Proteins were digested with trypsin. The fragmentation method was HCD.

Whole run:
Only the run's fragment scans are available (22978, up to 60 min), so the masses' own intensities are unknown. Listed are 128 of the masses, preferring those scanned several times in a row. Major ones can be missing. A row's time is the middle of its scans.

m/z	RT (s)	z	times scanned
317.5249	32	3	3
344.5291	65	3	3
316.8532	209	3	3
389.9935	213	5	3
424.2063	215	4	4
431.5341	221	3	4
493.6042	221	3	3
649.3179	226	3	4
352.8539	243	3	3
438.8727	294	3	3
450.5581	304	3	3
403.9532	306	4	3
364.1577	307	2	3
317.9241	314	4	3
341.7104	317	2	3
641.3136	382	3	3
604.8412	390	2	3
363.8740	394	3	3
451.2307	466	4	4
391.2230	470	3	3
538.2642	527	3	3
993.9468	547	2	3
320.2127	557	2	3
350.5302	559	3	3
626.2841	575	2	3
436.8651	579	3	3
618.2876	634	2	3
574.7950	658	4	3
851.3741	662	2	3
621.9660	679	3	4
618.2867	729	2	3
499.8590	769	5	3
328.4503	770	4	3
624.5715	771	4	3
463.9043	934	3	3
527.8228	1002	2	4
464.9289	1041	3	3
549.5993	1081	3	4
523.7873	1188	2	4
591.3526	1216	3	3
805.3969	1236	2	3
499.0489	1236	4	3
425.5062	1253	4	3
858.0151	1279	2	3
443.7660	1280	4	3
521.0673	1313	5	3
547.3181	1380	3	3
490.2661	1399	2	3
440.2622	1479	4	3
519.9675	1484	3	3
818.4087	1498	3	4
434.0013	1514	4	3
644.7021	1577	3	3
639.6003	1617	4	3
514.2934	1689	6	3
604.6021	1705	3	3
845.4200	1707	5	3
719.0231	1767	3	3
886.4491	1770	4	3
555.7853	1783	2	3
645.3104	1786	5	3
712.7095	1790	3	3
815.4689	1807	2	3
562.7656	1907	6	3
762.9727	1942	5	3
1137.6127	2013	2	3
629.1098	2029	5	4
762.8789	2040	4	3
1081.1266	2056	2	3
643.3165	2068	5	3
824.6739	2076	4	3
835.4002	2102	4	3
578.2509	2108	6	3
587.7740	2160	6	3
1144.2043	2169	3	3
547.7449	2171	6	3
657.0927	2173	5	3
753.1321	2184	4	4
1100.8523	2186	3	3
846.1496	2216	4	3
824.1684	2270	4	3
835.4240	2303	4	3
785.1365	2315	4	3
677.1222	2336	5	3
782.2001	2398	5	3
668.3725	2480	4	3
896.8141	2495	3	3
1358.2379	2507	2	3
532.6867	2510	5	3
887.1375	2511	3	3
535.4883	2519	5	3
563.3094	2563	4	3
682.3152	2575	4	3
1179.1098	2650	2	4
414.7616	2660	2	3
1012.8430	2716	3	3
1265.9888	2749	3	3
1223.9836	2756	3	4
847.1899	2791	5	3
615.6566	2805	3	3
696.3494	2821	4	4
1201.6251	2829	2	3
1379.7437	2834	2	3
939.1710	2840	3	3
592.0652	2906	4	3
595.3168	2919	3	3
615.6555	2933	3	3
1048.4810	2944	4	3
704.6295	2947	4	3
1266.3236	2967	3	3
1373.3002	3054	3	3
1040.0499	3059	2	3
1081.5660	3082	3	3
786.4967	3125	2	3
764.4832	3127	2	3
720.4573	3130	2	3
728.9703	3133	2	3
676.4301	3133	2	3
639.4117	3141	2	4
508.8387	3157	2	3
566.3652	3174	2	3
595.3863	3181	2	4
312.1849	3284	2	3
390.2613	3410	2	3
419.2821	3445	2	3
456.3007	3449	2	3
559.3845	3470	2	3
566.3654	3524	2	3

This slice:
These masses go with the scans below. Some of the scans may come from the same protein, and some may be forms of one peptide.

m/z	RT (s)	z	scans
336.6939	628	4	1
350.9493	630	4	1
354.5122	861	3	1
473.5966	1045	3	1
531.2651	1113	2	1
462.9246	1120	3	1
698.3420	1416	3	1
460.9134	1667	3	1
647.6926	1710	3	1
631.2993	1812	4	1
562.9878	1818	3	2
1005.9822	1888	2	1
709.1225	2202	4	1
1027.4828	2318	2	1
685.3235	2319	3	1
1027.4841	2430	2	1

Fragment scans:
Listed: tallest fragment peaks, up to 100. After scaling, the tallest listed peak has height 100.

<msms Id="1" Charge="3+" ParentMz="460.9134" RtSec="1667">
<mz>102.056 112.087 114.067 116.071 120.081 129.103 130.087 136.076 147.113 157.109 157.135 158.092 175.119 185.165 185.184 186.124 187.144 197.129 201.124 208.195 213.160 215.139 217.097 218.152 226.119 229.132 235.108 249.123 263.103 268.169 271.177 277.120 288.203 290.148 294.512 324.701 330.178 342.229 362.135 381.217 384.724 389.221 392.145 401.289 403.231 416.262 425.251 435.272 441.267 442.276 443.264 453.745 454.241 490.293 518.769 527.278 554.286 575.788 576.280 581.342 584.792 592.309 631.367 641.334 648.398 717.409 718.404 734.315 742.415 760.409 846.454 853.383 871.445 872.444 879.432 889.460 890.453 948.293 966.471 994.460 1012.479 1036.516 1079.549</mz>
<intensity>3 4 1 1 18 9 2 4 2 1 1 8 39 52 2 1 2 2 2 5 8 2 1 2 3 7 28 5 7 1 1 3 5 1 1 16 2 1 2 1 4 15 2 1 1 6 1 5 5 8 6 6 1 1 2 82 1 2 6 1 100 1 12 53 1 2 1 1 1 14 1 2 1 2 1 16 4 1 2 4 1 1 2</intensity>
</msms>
Top candidate: VLDFEEGRFLR
Confidence: almost certain
Ion assignments:
102.056	immonium E
112.087	immonium R-NH3
120.081	immonium F
157.109	y1-H2O+
158.092	y1-NH3+
175.119	y1+
185.165	a2+
213.160	b2+
235.108	internal DF-CO
249.123	internal FE-CO
263.103	internal DF
271.177	y2-NH3+
277.120	internal FE
288.203	y2+
324.701	y5++
389.221	y6++
392.145	internal DFE
435.272	y3+
453.745	y7++
518.769	y8-NH3++
527.278	y8++
575.788	y9-H2O++
576.280	y9-NH3++
584.792	y9++
631.367	y5-NH3+
641.334	y10++
648.398	y5+
760.409	y6-NH3+
889.460	y7-NH3+
1036.516	y8-NH3+

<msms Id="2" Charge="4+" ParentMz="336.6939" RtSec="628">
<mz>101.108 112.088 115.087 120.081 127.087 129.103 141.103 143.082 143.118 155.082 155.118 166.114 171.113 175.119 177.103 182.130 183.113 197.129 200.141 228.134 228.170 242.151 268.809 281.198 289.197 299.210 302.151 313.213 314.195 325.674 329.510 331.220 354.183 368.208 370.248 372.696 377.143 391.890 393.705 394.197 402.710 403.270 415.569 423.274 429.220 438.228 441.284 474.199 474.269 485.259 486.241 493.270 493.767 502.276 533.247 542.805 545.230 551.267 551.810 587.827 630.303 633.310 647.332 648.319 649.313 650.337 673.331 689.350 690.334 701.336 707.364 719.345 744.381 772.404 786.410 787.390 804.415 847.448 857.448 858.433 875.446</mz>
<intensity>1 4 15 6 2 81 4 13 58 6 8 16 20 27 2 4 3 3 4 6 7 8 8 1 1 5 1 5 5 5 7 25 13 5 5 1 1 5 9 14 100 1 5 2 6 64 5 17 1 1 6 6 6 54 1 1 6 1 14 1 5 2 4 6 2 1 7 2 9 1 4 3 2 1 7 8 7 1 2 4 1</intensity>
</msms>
Top candidate: VAAVKAPGFGDRR
Confidence: almost certain
Ion assignments:
101.108	immonium K
112.088	immonium R-NH3
115.087	internal AA-CO
120.081	immonium F
127.087	internal PG-CO
143.082	internal AA
143.118	a2+
155.082	internal PG
166.114	y2++
171.113	b2+
175.119	y1+
200.141	internal KA
228.170	internal VK
242.151	b3+
268.809	y7+++
299.210	internal AVK
302.151	internal PGF
313.213	y2-H2O+
314.195	y2-NH3+
325.674	y5++
331.220	y2+
354.183	y6++
368.208	y10+++
370.248	internal AAVK
377.143	internal GFGD
391.890	y11+++
393.705	y7-H2O++
394.197	y7-NH3++
402.710	y7++
415.569	y12+++
429.220	y3-NH3+
438.228	y8++
474.199	internal PGFGD
485.259	y4-H2O+
486.241	y4-NH3+
493.270	y9-H2O++
493.767	y9-NH3++
502.276	y9++
542.805	y10-H2O++
551.810	y10++
630.303	internal PGFGDR
633.310	y5-NH3+
650.337	y5+
689.350	y6-H2O+
690.334	y6-NH3+
707.364	y6+
786.410	y7-H2O+
787.390	y7-NH3+
804.415	y7+
857.448	y8-H2O+
875.446	y8+

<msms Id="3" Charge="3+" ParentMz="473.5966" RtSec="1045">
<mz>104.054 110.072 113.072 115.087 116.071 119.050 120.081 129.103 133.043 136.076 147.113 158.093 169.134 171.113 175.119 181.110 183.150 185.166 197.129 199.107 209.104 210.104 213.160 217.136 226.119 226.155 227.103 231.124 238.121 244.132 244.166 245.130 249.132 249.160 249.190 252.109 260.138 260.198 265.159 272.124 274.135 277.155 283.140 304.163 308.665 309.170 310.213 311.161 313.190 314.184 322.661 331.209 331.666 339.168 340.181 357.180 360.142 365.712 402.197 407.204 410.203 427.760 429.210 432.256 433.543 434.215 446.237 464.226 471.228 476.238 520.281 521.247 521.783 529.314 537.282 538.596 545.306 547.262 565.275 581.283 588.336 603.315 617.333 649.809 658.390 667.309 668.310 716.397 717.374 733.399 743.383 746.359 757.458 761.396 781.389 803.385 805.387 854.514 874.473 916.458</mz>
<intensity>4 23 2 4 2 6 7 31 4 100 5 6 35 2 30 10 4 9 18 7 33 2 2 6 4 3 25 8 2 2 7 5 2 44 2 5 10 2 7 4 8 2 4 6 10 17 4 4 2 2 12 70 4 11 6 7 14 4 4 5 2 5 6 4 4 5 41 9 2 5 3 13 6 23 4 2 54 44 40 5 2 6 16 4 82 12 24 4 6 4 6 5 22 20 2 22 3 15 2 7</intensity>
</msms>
Top candidate: HAPTGTPVLVDGVR
Confidence: almost certain
Ion assignments:
110.072	immonium H
158.093	y1-NH3+
169.134	internal PV-CO
171.113	internal PT-CO
175.119	y1+
181.110	a2+
185.166	internal VL-CO
197.129	internal PV
199.107	internal PT
209.104	b2+
213.160	internal VL
272.124	internal VDG
274.135	b6-H2O++
283.140	b6++
310.213	internal PVL
314.184	y3-NH3+
322.661	b7-H2O++
331.209	y3+
331.666	b7++
357.180	internal PTGT
407.204	b4+
427.760	y8++
429.210	y4-NH3+
446.237	y4+
464.226	b5+
537.282	a6+
545.306	y5+
547.262	b6-H2O+
565.275	b6+
658.390	y6+
733.399	a8+
743.383	b8-H2O+
757.458	y7+
761.396	b8+
854.514	y8+
874.473	b9+
Further peaks fit a co-eluting peptide: YIADKHNMLGGC[+57.0215]PKER (4+, m/z 472.98): b2+ 277.155, y2+ 304.163, y3+ 432.256, y4+ 529.314, y6+ 746.359, y7+ 803.385

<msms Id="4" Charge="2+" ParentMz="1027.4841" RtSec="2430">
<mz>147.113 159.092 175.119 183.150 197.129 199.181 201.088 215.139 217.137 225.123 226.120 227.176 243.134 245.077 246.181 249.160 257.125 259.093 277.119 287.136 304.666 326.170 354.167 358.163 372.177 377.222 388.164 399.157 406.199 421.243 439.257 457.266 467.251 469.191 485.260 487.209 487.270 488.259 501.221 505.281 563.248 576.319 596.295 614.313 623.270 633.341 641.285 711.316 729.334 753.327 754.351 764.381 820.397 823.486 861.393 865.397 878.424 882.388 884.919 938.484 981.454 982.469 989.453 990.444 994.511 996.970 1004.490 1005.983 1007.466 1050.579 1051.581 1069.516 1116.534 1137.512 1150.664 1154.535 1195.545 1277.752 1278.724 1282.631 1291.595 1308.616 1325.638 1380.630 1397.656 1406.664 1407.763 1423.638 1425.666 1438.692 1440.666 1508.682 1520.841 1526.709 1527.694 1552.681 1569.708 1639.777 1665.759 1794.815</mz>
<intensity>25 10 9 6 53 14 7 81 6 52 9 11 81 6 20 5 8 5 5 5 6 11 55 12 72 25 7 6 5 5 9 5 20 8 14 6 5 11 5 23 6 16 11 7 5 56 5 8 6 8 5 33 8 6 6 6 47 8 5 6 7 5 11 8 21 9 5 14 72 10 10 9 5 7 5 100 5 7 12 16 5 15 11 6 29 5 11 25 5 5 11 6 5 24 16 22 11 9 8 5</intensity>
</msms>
Top candidate: EIELEDK[+43.0058]FENMGAQMVK
Confidence: highly likely
Ion assignments:
147.113	y1+
215.139	a2+
225.123	b2-H2O+
243.134	b2+
245.077	internal ED
246.181	y2+
257.125	internal GAQ
277.119	internal FE
287.136	internal DK[+43.0058]
354.167	b3-H2O+
358.163	internal LED
372.177	b3+
377.222	y3+
388.164	internal MGAQ
457.266	a4+
467.251	b4-H2O+
485.260	b4+
487.270	y4-H2O+
488.259	y4-NH3+
505.281	y4+
563.248	internal EDK[+43.0058]F
576.319	y5+
596.295	b5-H2O+
633.341	y6+
711.316	b11++
729.334	b6+
764.381	y7+
861.393	y8-NH3+
878.424	y8+
989.453	y9-H2O+
990.444	y9-NH3+
1007.466	y9+
1137.512	y10-NH3+
1154.535	y10+
1308.616	y11-NH3+
1325.638	y11+
1423.638	y12-NH3+
1440.666	y12+
1552.681	y13-NH3+
1569.708	y13+
1665.759	y14-NH3+
1794.815	y15-NH3+

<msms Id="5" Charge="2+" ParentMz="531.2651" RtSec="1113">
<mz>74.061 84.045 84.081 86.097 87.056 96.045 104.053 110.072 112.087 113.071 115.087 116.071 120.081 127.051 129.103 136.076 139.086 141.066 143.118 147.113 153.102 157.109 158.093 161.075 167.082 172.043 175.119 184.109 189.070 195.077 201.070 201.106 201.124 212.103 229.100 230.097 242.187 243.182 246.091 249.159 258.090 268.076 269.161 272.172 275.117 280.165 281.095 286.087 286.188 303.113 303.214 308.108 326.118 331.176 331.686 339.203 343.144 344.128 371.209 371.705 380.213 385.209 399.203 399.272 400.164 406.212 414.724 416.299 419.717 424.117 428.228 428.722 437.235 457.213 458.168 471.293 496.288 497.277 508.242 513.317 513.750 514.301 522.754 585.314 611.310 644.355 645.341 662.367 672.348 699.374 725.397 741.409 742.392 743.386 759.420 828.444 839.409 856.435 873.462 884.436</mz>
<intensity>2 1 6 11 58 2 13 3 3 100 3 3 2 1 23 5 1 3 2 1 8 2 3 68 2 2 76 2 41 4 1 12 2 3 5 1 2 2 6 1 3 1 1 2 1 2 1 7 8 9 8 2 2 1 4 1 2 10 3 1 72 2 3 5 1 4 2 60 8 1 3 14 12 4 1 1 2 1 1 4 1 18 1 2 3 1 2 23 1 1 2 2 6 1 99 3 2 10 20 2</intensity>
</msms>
Top candidate: GMNPMDLKR
Confidence: almost certain
Ion assignments:
84.081	immonium K-NH3
86.097	immonium L/I
87.056	immonium N
104.053	immonium M
112.087	immonium R-NH3
157.109	y1-H2O+
158.093	y1-NH3+
161.075	a2+
175.119	y1+
184.109	internal NP-CO
189.070	b2+
201.106	internal PM-CO
212.103	internal NP
229.100	internal PM
242.187	internal LK
246.091	internal MN
275.117	a3+
286.087	b3-NH3+
286.188	y2-NH3+
303.113	b3+
303.214	y2+
331.686	y5++
343.144	internal MNP
344.128	internal PMD
371.209	y6-H2O++
380.213	y6++
399.272	y3-NH3+
400.164	b4+
416.299	y3+
428.228	y7-H2O++
428.722	y7-NH3++
437.235	y7++
457.213	internal PMDL
458.168	internal NPMD
513.317	y4-H2O+
514.301	y4-NH3+
522.754	prec-NH3++
644.355	y5-H2O+
645.341	y5-NH3+
662.367	y5+
741.409	y6-H2O+
742.392	y6-NH3+
759.420	y6+
856.435	y7-NH3+
873.462	y7+

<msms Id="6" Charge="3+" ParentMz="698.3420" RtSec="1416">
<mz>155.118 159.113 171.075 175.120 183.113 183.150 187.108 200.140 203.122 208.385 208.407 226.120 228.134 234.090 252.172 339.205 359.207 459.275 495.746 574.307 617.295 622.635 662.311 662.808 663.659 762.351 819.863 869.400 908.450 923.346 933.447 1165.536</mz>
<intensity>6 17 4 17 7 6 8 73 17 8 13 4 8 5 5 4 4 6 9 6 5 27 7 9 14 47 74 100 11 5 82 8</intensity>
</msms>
Top candidate: NIKVDEAGFEAAMEEQRR
Confidence: highly likely
Ion assignments:
175.120	y1+
200.140	a2+
228.134	b2+
339.205	b3-NH3+
495.746	y8++
622.635	y16+++
662.311	y11++
662.808	y11++ isotope
762.351	y13++
819.863	y14++
869.400	y15++
933.447	y16++

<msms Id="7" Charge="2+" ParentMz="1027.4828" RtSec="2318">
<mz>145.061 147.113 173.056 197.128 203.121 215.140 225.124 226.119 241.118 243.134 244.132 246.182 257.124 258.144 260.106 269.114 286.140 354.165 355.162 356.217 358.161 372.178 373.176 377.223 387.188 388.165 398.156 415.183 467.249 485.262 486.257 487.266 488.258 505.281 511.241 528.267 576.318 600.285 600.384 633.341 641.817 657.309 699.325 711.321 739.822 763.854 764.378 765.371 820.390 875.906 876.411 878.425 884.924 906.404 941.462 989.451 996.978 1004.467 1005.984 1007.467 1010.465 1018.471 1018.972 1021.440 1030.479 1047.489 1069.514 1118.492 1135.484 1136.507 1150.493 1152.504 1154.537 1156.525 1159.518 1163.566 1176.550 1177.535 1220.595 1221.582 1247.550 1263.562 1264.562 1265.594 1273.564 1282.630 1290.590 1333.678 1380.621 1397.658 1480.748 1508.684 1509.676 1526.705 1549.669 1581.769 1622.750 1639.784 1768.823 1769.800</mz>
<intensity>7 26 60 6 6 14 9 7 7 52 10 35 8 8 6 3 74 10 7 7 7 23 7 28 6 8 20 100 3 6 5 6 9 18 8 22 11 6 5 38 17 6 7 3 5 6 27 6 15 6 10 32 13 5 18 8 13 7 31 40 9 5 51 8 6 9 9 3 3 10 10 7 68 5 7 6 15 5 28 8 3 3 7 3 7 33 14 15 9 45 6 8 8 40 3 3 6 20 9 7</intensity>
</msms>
The same precursor as scan 4, but 2 min earlier. A modification may sit on another residue here, which would move the fragments between the two sites. Recurring here: that scan's y3+, y4+, y5+, y6+, y7+, y8+, y9+ and y10+.
Top candidate: [+43.0058]-EIELEDKFENMGAQMVK
Confidence: highly likely
Ion assignments:
145.061	a1+
147.113	y1+
173.056	b1+
215.140	internal IE-CO
225.124	internal IE-H2O
243.134	internal IE
244.132	internal DK
246.182	y2+
257.124	internal GAQ
258.144	a2+
260.106	internal QM
286.140	b2+
354.165	internal ELE-H2O
355.162	internal EDK-H2O
356.217	internal IEL
358.161	internal LED
372.178	internal ELE
373.176	internal EDK
377.223	y3+
387.188	a3+
388.165	internal MGAQ
415.183	b3+
485.262	internal IELE
486.257	internal LEDK
488.258	y4-NH3+
505.281	y4+
528.267	b4+
576.318	y5+
633.341	y6+
641.817	y11++
657.309	b5+
699.325	y12++
711.321	b11++
739.822	b12++
763.854	y13++
764.378	y7+
820.390	y14++
875.906	y15-H2O++
876.411	y15-NH3++
878.425	y8+
884.924	y15++
941.462	y16++
989.451	y9-H2O+
1007.467	y9+
1018.471	prec-H2O++
1018.972	prec-NH3++
1030.479	b8-NH3+
1154.537	y10+
1159.518	b9-NH3+
1176.550	b9+
1265.594	y11-NH3+
1273.564	b10-NH3+
1282.630	y11+
1290.590	b10+
1380.621	y12-NH3+
1397.658	y12+
1508.684	y13-H2O+
1509.676	y13-NH3+
1526.705	y13+
1622.750	y14-NH3+
1639.784	y14+
1768.823	y15+

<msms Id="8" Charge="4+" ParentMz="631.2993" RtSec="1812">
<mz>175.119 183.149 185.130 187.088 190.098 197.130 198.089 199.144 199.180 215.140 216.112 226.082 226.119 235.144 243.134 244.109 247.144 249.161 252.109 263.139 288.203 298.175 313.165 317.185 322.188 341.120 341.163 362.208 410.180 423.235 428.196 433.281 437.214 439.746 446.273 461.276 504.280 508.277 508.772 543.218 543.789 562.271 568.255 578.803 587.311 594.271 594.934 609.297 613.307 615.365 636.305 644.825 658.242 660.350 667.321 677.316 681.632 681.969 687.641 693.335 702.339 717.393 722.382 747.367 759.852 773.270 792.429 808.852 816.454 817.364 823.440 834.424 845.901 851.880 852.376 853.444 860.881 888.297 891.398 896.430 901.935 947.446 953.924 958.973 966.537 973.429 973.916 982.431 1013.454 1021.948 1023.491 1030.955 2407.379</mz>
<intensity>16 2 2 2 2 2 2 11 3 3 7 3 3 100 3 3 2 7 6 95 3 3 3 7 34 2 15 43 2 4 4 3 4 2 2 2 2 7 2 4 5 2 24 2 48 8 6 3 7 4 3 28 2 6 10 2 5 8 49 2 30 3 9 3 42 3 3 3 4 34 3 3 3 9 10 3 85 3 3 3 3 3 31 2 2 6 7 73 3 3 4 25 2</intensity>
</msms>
Top candidate: YVVVPGWSDDDDSAHRLGEFTR picked at isotope +1
Confidence: almost certain
Ion assignments:
175.119	y1+
197.130	internal VP
199.144	internal VV
216.112	internal GW-CO
235.144	a2+
244.109	internal GW
263.139	b2+
341.163	internal PGW
362.208	b3+
423.235	y3+
428.196	internal PGWS
433.281	a4+
439.746	y7++
461.276	b4+
508.277	y8++
543.218	internal PGWSD
543.789	y9++
578.803	y10-NH3++
587.311	y10++
609.297	y5+
636.305	y11-NH3++
644.825	y11++
687.641	y18+++
693.335	y12-H2O++
702.339	y12++
722.382	y6+
759.852	y13++
808.852	y14-NH3++
817.364	y14++
851.880	y15-H2O++
852.376	y15-NH3++
860.881	y15++
891.398	b16-H2O++
953.924	y16++
973.429	y17-H2O++
973.916	y17-NH3++
982.431	y17++
1021.948	y18-H2O++
1030.955	y18++

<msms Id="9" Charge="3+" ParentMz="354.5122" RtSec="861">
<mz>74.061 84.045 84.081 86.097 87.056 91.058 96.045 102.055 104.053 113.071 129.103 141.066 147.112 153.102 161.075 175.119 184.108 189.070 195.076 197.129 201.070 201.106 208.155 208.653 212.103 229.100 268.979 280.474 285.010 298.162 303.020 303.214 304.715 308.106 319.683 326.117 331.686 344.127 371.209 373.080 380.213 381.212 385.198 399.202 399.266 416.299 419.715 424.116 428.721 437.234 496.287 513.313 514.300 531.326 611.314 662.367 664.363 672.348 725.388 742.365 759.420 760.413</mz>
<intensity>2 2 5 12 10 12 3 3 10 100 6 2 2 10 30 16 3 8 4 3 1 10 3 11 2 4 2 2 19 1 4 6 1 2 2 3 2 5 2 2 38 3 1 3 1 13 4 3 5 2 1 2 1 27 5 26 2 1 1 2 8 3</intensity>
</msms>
Same neutral mass as scan 5, in a different charge state, but 4 min earlier. Shared peaks include that scan's y1+, y2+, y3+, y5+, y5++, y6+, y6++ and y7++.
Top candidate: GMNPMDLKR
Confidence: almost certain
Ion assignments:
84.081	immonium K-NH3
86.097	immonium L/I
87.056	immonium N
104.053	immonium M
161.075	a2+
175.119	y1+
184.108	internal NP-CO
189.070	b2+
201.106	internal PM-CO
208.653	y3++
212.103	internal NP
229.100	internal PM
303.214	y2+
331.686	y5++
344.127	internal PMD
371.209	y6-H2O++
380.213	y6++
416.299	y3+
428.721	y7-NH3++
437.234	y7++
513.313	y4-H2O+
514.300	y4-NH3+
531.326	y4+
662.367	y5+
759.420	y6+

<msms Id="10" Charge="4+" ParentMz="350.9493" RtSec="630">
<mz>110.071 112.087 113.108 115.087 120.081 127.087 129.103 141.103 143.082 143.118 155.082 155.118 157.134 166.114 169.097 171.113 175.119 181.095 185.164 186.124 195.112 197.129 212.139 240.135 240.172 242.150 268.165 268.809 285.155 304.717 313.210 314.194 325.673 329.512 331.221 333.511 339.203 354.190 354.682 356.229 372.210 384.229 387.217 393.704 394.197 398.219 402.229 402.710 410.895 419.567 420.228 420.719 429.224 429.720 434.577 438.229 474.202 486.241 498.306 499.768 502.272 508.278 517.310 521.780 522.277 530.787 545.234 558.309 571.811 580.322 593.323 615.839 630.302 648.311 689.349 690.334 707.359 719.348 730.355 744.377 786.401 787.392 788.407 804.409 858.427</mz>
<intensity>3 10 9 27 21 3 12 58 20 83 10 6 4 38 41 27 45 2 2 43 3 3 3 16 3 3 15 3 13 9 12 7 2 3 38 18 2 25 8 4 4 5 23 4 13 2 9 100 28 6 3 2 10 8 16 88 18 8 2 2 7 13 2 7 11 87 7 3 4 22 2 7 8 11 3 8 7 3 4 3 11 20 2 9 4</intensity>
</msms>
Compared with scan 2, the neutral mass is about 57.02 Da heavier. Recurring here: that scan's y2+, y2++, y5++, y6+, y7+, y7++, y7+++ and y8++. Shifted by that mass, divided by the ion's charge: that scan's y9++ to 530.787, y10++ to 580.322, y10+++ to 387.217, y11+++ to 410.895, y12+++ to 434.577.
Top candidate: VAAVK[+57.0215]APGFGDRR
Confidence: more likely than not
Ion assignments:
112.087	immonium R-NH3
115.087	internal AA-CO
120.081	immonium F
127.087	internal PG-CO
141.103	internal AP-CO
143.082	internal AA
143.118	a2+
155.082	internal PG
166.114	y2++
169.097	internal AP
171.113	b2+
175.119	y1+
242.150	b3+
268.809	y7+++
313.210	y2-H2O+
314.194	y2-NH3+
325.673	y5++
331.221	y2+
339.203	b7-NH3++
356.229	internal AVK[+57.0215]
387.217	y10+++
393.704	y7-H2O++
394.197	y7-NH3++
402.710	y7++
410.895	y11+++
429.224	y3-NH3+
429.720	y8-NH3++
434.577	y12+++
438.229	y8++
474.202	internal PGFGD
486.241	y4-NH3+
521.780	y9-H2O++
522.277	y9-NH3++
530.787	y9++
571.811	y10-NH3++
580.322	y10++
615.839	y11++
630.302	internal PGFGDR
689.349	y6-H2O+
690.334	y6-NH3+
707.359	y6+
786.401	y7-H2O+
787.392	y7-NH3+
804.409	y7+
858.427	y8-NH3+

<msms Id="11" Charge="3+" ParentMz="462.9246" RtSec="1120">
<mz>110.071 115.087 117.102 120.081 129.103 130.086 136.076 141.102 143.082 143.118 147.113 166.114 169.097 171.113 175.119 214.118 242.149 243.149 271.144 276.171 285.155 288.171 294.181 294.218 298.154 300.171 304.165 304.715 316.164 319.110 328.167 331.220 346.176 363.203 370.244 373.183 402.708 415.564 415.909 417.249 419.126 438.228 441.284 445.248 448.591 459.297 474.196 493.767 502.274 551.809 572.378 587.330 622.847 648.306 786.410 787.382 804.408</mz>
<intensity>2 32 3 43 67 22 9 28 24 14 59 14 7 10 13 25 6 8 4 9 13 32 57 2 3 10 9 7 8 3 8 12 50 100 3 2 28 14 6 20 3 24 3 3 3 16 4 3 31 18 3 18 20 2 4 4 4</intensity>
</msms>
Relative to scan 2, the neutral mass is about 43.01 Da heavier. The peaks in common include scan 2's y2+, y2++, y7+, y7++, y8++, y9++, y10++ and y12+++. Moved by the same mass: that scan's b2+ to 214.118, b3+ to 285.155.
Top candidate: [+43.0058]-VAAVKAPGFGDRR
Confidence: highly likely
Ion assignments:
115.087	a1+
120.081	immonium F
143.082	b1+
166.114	y2++
175.119	y1+
214.118	b2+
242.149	internal AAV
285.155	b3+
331.220	y2+
370.244	internal AAVK
402.708	y7++
415.564	y12+++
438.228	y8++
474.196	internal PGFGD
493.767	y9-NH3++
502.274	y9++
551.809	y10++
587.330	y11++
622.847	y12++
787.382	y7-NH3+
804.408	y7+

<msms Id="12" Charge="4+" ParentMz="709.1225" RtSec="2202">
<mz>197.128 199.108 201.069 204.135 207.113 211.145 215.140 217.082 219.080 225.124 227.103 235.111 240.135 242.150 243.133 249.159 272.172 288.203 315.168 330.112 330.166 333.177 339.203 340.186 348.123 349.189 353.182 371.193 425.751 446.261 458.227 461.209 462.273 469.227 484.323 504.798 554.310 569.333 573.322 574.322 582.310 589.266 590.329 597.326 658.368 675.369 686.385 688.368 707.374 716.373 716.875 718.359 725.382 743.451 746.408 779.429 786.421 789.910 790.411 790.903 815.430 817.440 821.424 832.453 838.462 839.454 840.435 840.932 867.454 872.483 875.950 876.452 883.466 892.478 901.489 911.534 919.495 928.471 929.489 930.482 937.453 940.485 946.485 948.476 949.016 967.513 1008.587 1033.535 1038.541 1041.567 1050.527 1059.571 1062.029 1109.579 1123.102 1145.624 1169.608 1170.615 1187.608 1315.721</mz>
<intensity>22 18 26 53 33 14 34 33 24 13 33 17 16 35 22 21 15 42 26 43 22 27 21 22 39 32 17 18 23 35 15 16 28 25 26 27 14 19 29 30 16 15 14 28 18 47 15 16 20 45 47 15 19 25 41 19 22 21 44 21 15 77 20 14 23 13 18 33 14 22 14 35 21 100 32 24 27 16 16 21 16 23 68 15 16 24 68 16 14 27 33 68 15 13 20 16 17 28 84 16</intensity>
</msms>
Top candidate: MSELQYGKIPELEKQLEAATQLEGK
Confidence: almost certain
Ion assignments:
199.108	internal PE-CO
201.069	b2-H2O+
204.135	y2+
211.145	internal IP
215.140	internal EL-CO
217.082	internal SE
219.080	b2+
225.124	internal EL-H2O
227.103	internal PE
242.150	internal LQ
243.133	internal EL
315.168	y3-H2O+
330.112	b3-H2O+
330.166	internal SEL
333.177	y3+
340.186	internal IPE
348.123	b3+
349.189	internal YGK
353.182	internal ELQ-H2O
371.193	internal ELQ
446.261	y4+
458.227	internal SELQ
461.209	b4+
462.273	internal YGKI
469.227	b8++
574.322	y5+
589.266	b5+
597.326	internal PELEK
658.368	y12++
675.369	y6+
725.382	internal PELEKQ
746.408	y7+
779.429	y14++
817.440	y8+
872.483	y23+++
883.466	y16-H2O++
892.478	y16++
901.489	y24+++
928.471	y9-H2O+
937.453	b8+
946.485	y9+
949.016	y17++
1041.567	y19++
1050.527	b9+
1059.571	y10+
1123.102	y20++
1169.608	y11-H2O+
1170.615	y11-NH3+
1315.721	y12+

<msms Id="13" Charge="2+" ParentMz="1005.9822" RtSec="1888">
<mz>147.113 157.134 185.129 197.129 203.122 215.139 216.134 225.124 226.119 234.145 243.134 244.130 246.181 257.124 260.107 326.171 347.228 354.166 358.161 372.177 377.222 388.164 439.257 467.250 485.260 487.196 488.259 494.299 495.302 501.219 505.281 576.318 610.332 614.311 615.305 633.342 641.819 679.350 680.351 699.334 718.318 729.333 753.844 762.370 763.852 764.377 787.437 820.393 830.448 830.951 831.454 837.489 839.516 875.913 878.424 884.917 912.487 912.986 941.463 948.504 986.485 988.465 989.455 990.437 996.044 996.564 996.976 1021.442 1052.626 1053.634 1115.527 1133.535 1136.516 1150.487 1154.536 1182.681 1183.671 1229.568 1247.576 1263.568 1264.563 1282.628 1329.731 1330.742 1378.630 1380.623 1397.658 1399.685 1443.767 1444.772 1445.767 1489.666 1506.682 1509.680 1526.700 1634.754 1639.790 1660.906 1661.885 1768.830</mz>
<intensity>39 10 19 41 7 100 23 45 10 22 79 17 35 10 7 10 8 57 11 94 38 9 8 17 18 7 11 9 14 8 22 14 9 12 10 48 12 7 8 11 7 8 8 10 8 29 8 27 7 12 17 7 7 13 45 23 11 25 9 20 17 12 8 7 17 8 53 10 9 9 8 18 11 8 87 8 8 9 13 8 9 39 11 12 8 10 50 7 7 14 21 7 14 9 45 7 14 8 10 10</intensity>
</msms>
Compared with scan 7, the neutral mass is about 43.00 Da lighter. The peaks in common include that scan's y12++, y13+, y13++, y14+, y14++, y15+, y15++ and y16++. Shifted by that mass: that scan's b2+ to 243.134, b3+ to 372.177, b4+ to 485.260, b5+ to 614.311, b9+ to 1133.535.
Top candidate: EIELEDKFENMGAQMVK
Confidence: almost certain
Ion assignments:
147.113	y1+
215.139	a2+
216.134	internal DK-CO
225.124	b2-H2O+
243.134	b2+
244.130	internal DK
246.181	y2+
257.124	internal GAQ
260.107	internal QM
354.166	b3-H2O+
358.161	internal LED
372.177	b3+
377.222	y3+
388.164	internal MGAQ
467.250	b4-H2O+
485.260	b4+
488.259	y4-NH3+
505.281	y4+
576.318	y5+
614.311	b5+
633.342	y6+
641.819	y11++
699.334	y12++
718.318	b12++
729.333	b6+
753.844	b13++
763.852	y13++
764.377	y7+
820.393	y14++
875.913	y15-H2O++
878.424	y8+
884.917	y15++
941.463	y16++
986.485	b8-H2O+
989.455	y9-H2O+
990.437	y9-NH3+
996.976	prec-H2O++
1115.527	b9-H2O+
1133.535	b9+
1136.516	y10-H2O+
1154.536	y10+
1229.568	b10-H2O+
1247.576	b10+
1282.628	y11+
1378.630	b11+
1380.623	y12-NH3+
1397.658	y12+
1489.666	b13-NH3+
1506.682	b13+
1509.680	y13-NH3+
1526.700	y13+
1634.754	b14+
1639.790	y14+
1768.830	y15+

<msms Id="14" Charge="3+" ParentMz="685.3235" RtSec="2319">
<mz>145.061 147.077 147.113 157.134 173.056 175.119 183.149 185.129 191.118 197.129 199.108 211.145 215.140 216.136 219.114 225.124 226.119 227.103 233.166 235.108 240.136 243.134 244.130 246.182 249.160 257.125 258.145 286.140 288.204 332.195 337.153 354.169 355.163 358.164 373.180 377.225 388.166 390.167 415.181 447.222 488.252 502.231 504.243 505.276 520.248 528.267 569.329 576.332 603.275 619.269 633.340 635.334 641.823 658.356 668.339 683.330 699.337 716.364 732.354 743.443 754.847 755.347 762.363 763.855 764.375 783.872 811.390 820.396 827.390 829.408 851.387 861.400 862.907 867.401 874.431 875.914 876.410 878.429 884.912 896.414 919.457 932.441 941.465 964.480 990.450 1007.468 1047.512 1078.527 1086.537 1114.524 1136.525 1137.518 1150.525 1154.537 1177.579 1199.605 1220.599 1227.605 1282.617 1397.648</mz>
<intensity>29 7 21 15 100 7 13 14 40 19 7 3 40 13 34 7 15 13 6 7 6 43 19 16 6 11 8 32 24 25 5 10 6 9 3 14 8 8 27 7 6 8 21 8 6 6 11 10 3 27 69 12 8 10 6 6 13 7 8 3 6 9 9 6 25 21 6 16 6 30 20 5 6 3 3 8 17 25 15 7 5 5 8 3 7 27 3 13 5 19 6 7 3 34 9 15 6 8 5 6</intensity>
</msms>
Same neutral mass as scan 7, at another charge and at about the same time. Shared peaks include scan 7's y11+, y11++, y12+, y12++, y13++, y14++, y15++ and y16++.
Top candidate: [+43.0058]-EIELEDKFENMGAQMVK
Confidence: highly likely
Ion assignments:
145.061	a1+
147.113	y1+
173.056	b1+
215.140	internal IE-CO
216.136	internal DK-CO
225.124	internal IE-H2O
243.134	internal IE
244.130	internal DK
246.182	y2+
257.125	internal GAQ
258.145	a2+
286.140	b2+
358.164	internal LED
377.225	y3+
388.166	internal MGAQ
415.181	b3+
488.252	y4-NH3+
504.243	y9++
505.276	y4+
528.267	b4+
633.340	y6+
641.823	y11++
699.337	y12++
754.847	y13-H2O++
755.347	y13-NH3++
763.855	y13++
764.375	y7+
811.390	y14-H2O++
820.396	y14++
861.400	y8-NH3+
875.914	y15-H2O++
876.410	y15-NH3++
878.429	y8+
884.912	y15++
932.441	y16-H2O++
941.465	y16++
990.450	y9-NH3+
1007.468	y9+
1047.512	b8+
1136.525	y10-H2O+
1137.518	y10-NH3+
1154.537	y10+
1282.617	y11+
1397.648	y12+

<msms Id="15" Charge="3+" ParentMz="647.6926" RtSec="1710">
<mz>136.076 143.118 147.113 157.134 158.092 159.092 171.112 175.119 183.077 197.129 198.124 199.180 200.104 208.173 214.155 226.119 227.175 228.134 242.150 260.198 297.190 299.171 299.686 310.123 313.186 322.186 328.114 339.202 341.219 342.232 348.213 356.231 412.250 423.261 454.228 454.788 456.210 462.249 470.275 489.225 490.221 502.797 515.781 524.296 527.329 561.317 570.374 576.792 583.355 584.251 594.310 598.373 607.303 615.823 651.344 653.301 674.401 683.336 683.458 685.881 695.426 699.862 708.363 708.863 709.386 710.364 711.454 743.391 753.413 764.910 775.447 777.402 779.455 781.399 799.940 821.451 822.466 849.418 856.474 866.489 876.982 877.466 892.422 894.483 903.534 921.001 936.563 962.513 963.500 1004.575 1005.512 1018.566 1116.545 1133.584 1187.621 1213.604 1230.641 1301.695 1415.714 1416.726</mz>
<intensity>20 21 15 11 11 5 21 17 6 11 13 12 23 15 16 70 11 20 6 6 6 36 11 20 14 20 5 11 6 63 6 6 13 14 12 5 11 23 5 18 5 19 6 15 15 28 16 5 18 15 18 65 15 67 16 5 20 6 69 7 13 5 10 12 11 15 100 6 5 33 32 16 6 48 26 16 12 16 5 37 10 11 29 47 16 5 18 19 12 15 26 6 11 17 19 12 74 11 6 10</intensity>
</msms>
Top candidate: VAQLLNAPDDKTIVWTR picked at isotope +1
Confidence: almost certain
Ion assignments:
143.118	a2+
158.092	y1-NH3+
159.092	immonium W
171.112	b2+
175.119	y1+
299.171	b3+
313.186	internal AQL
328.114	internal PDD
341.219	internal LLN
412.250	b4+
456.210	internal PDDK
462.249	y3+
561.317	y4+
607.303	y10-NH3++
615.823	y10++
651.344	y11++
674.401	y5+
699.862	y12-NH3++
708.363	y12++
708.863	y12++ isotope
764.910	y13++
775.447	y6+
821.451	y14++
876.982	y15-NH3++
903.534	y7+
921.001	y16++
1018.566	y8+
1133.584	y9+
1213.604	y10-NH3+
1230.641	y10+
1301.695	y11+
1415.714	y12+
1416.726	y12+ isotope

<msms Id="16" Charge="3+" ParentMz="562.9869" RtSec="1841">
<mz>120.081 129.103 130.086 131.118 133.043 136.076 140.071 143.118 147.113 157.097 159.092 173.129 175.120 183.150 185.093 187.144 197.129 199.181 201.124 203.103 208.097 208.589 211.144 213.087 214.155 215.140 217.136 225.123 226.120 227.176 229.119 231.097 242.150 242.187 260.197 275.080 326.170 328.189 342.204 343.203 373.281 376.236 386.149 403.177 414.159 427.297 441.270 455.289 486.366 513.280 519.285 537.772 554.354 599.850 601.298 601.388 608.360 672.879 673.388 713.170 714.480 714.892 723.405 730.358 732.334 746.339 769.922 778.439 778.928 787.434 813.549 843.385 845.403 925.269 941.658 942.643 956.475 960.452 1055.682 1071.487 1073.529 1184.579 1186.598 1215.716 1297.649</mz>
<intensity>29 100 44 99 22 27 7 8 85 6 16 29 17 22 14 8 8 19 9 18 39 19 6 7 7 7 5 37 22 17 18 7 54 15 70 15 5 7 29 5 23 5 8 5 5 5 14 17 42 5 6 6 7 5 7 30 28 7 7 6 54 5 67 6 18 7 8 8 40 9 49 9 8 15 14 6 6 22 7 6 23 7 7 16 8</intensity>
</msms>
Top candidate: LQTEC[+57.0215]NKVIDLLIK
Confidence: almost certain
Ion assignments:
129.103	y1-H2O+
130.086	y1-NH3+
133.043	immonium C(cam)
147.113	y1+
187.144	y3++
199.181	internal LL-CO
201.124	internal ID-CO
203.103	internal TE-CO
213.087	internal TE-H2O
214.155	a2+
225.123	b2-NH3+
227.176	internal LL
229.119	internal ID
231.097	internal TE
242.150	b2+
242.187	y2-H2O+
260.197	y2+
275.080	internal C[+57.0215]N
326.170	b3-NH3+
328.189	internal VID
342.204	internal IDL
373.281	y3+
403.177	internal C[+57.0215]NK
441.270	internal VIDL
455.289	internal IDLL
486.366	y4+
599.850	y10-NH3++
601.298	b10++
601.388	y5+
608.360	y10++
672.879	y11++
714.480	y6+
714.892	y12-NH3++
723.405	y12++
778.928	y13-NH3++
787.434	y13++
813.549	y7+
1055.682	y9+
1215.716	y10+
1297.649	b11-NH3+

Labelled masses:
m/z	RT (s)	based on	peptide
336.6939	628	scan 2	VAAVKAPGFGDRR
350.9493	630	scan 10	VAAVK[+57.0215]APGFGDRR (uncertain)
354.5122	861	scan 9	GMNPMDLKR
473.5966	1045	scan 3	HAPTGTPVLVDGVR
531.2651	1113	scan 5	GMNPMDLKR
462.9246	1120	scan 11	[+43.0058]-VAAVKAPGFGDRR
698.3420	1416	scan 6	NIKVDEAGFEAAMEEQRR
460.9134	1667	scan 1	VLDFEEGRFLR
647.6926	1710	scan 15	VAQLLNAPDDKTIVWTR picked at isotope +1
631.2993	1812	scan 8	YVVVPGWSDDDDSAHRLGEFTR picked at isotope +1
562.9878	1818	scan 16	LQTEC[+57.0215]NKVIDLLIK
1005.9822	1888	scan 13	EIELEDKFENMGAQMVK
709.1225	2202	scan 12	MSELQYGKIPELEKQLEAATQLEGK
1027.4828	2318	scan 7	[+43.0058]-EIELEDKFENMGAQMVK
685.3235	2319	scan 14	[+43.0058]-EIELEDKFENMGAQMVK
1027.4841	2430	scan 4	EIELEDK[+43.0058]FENMGAQMVK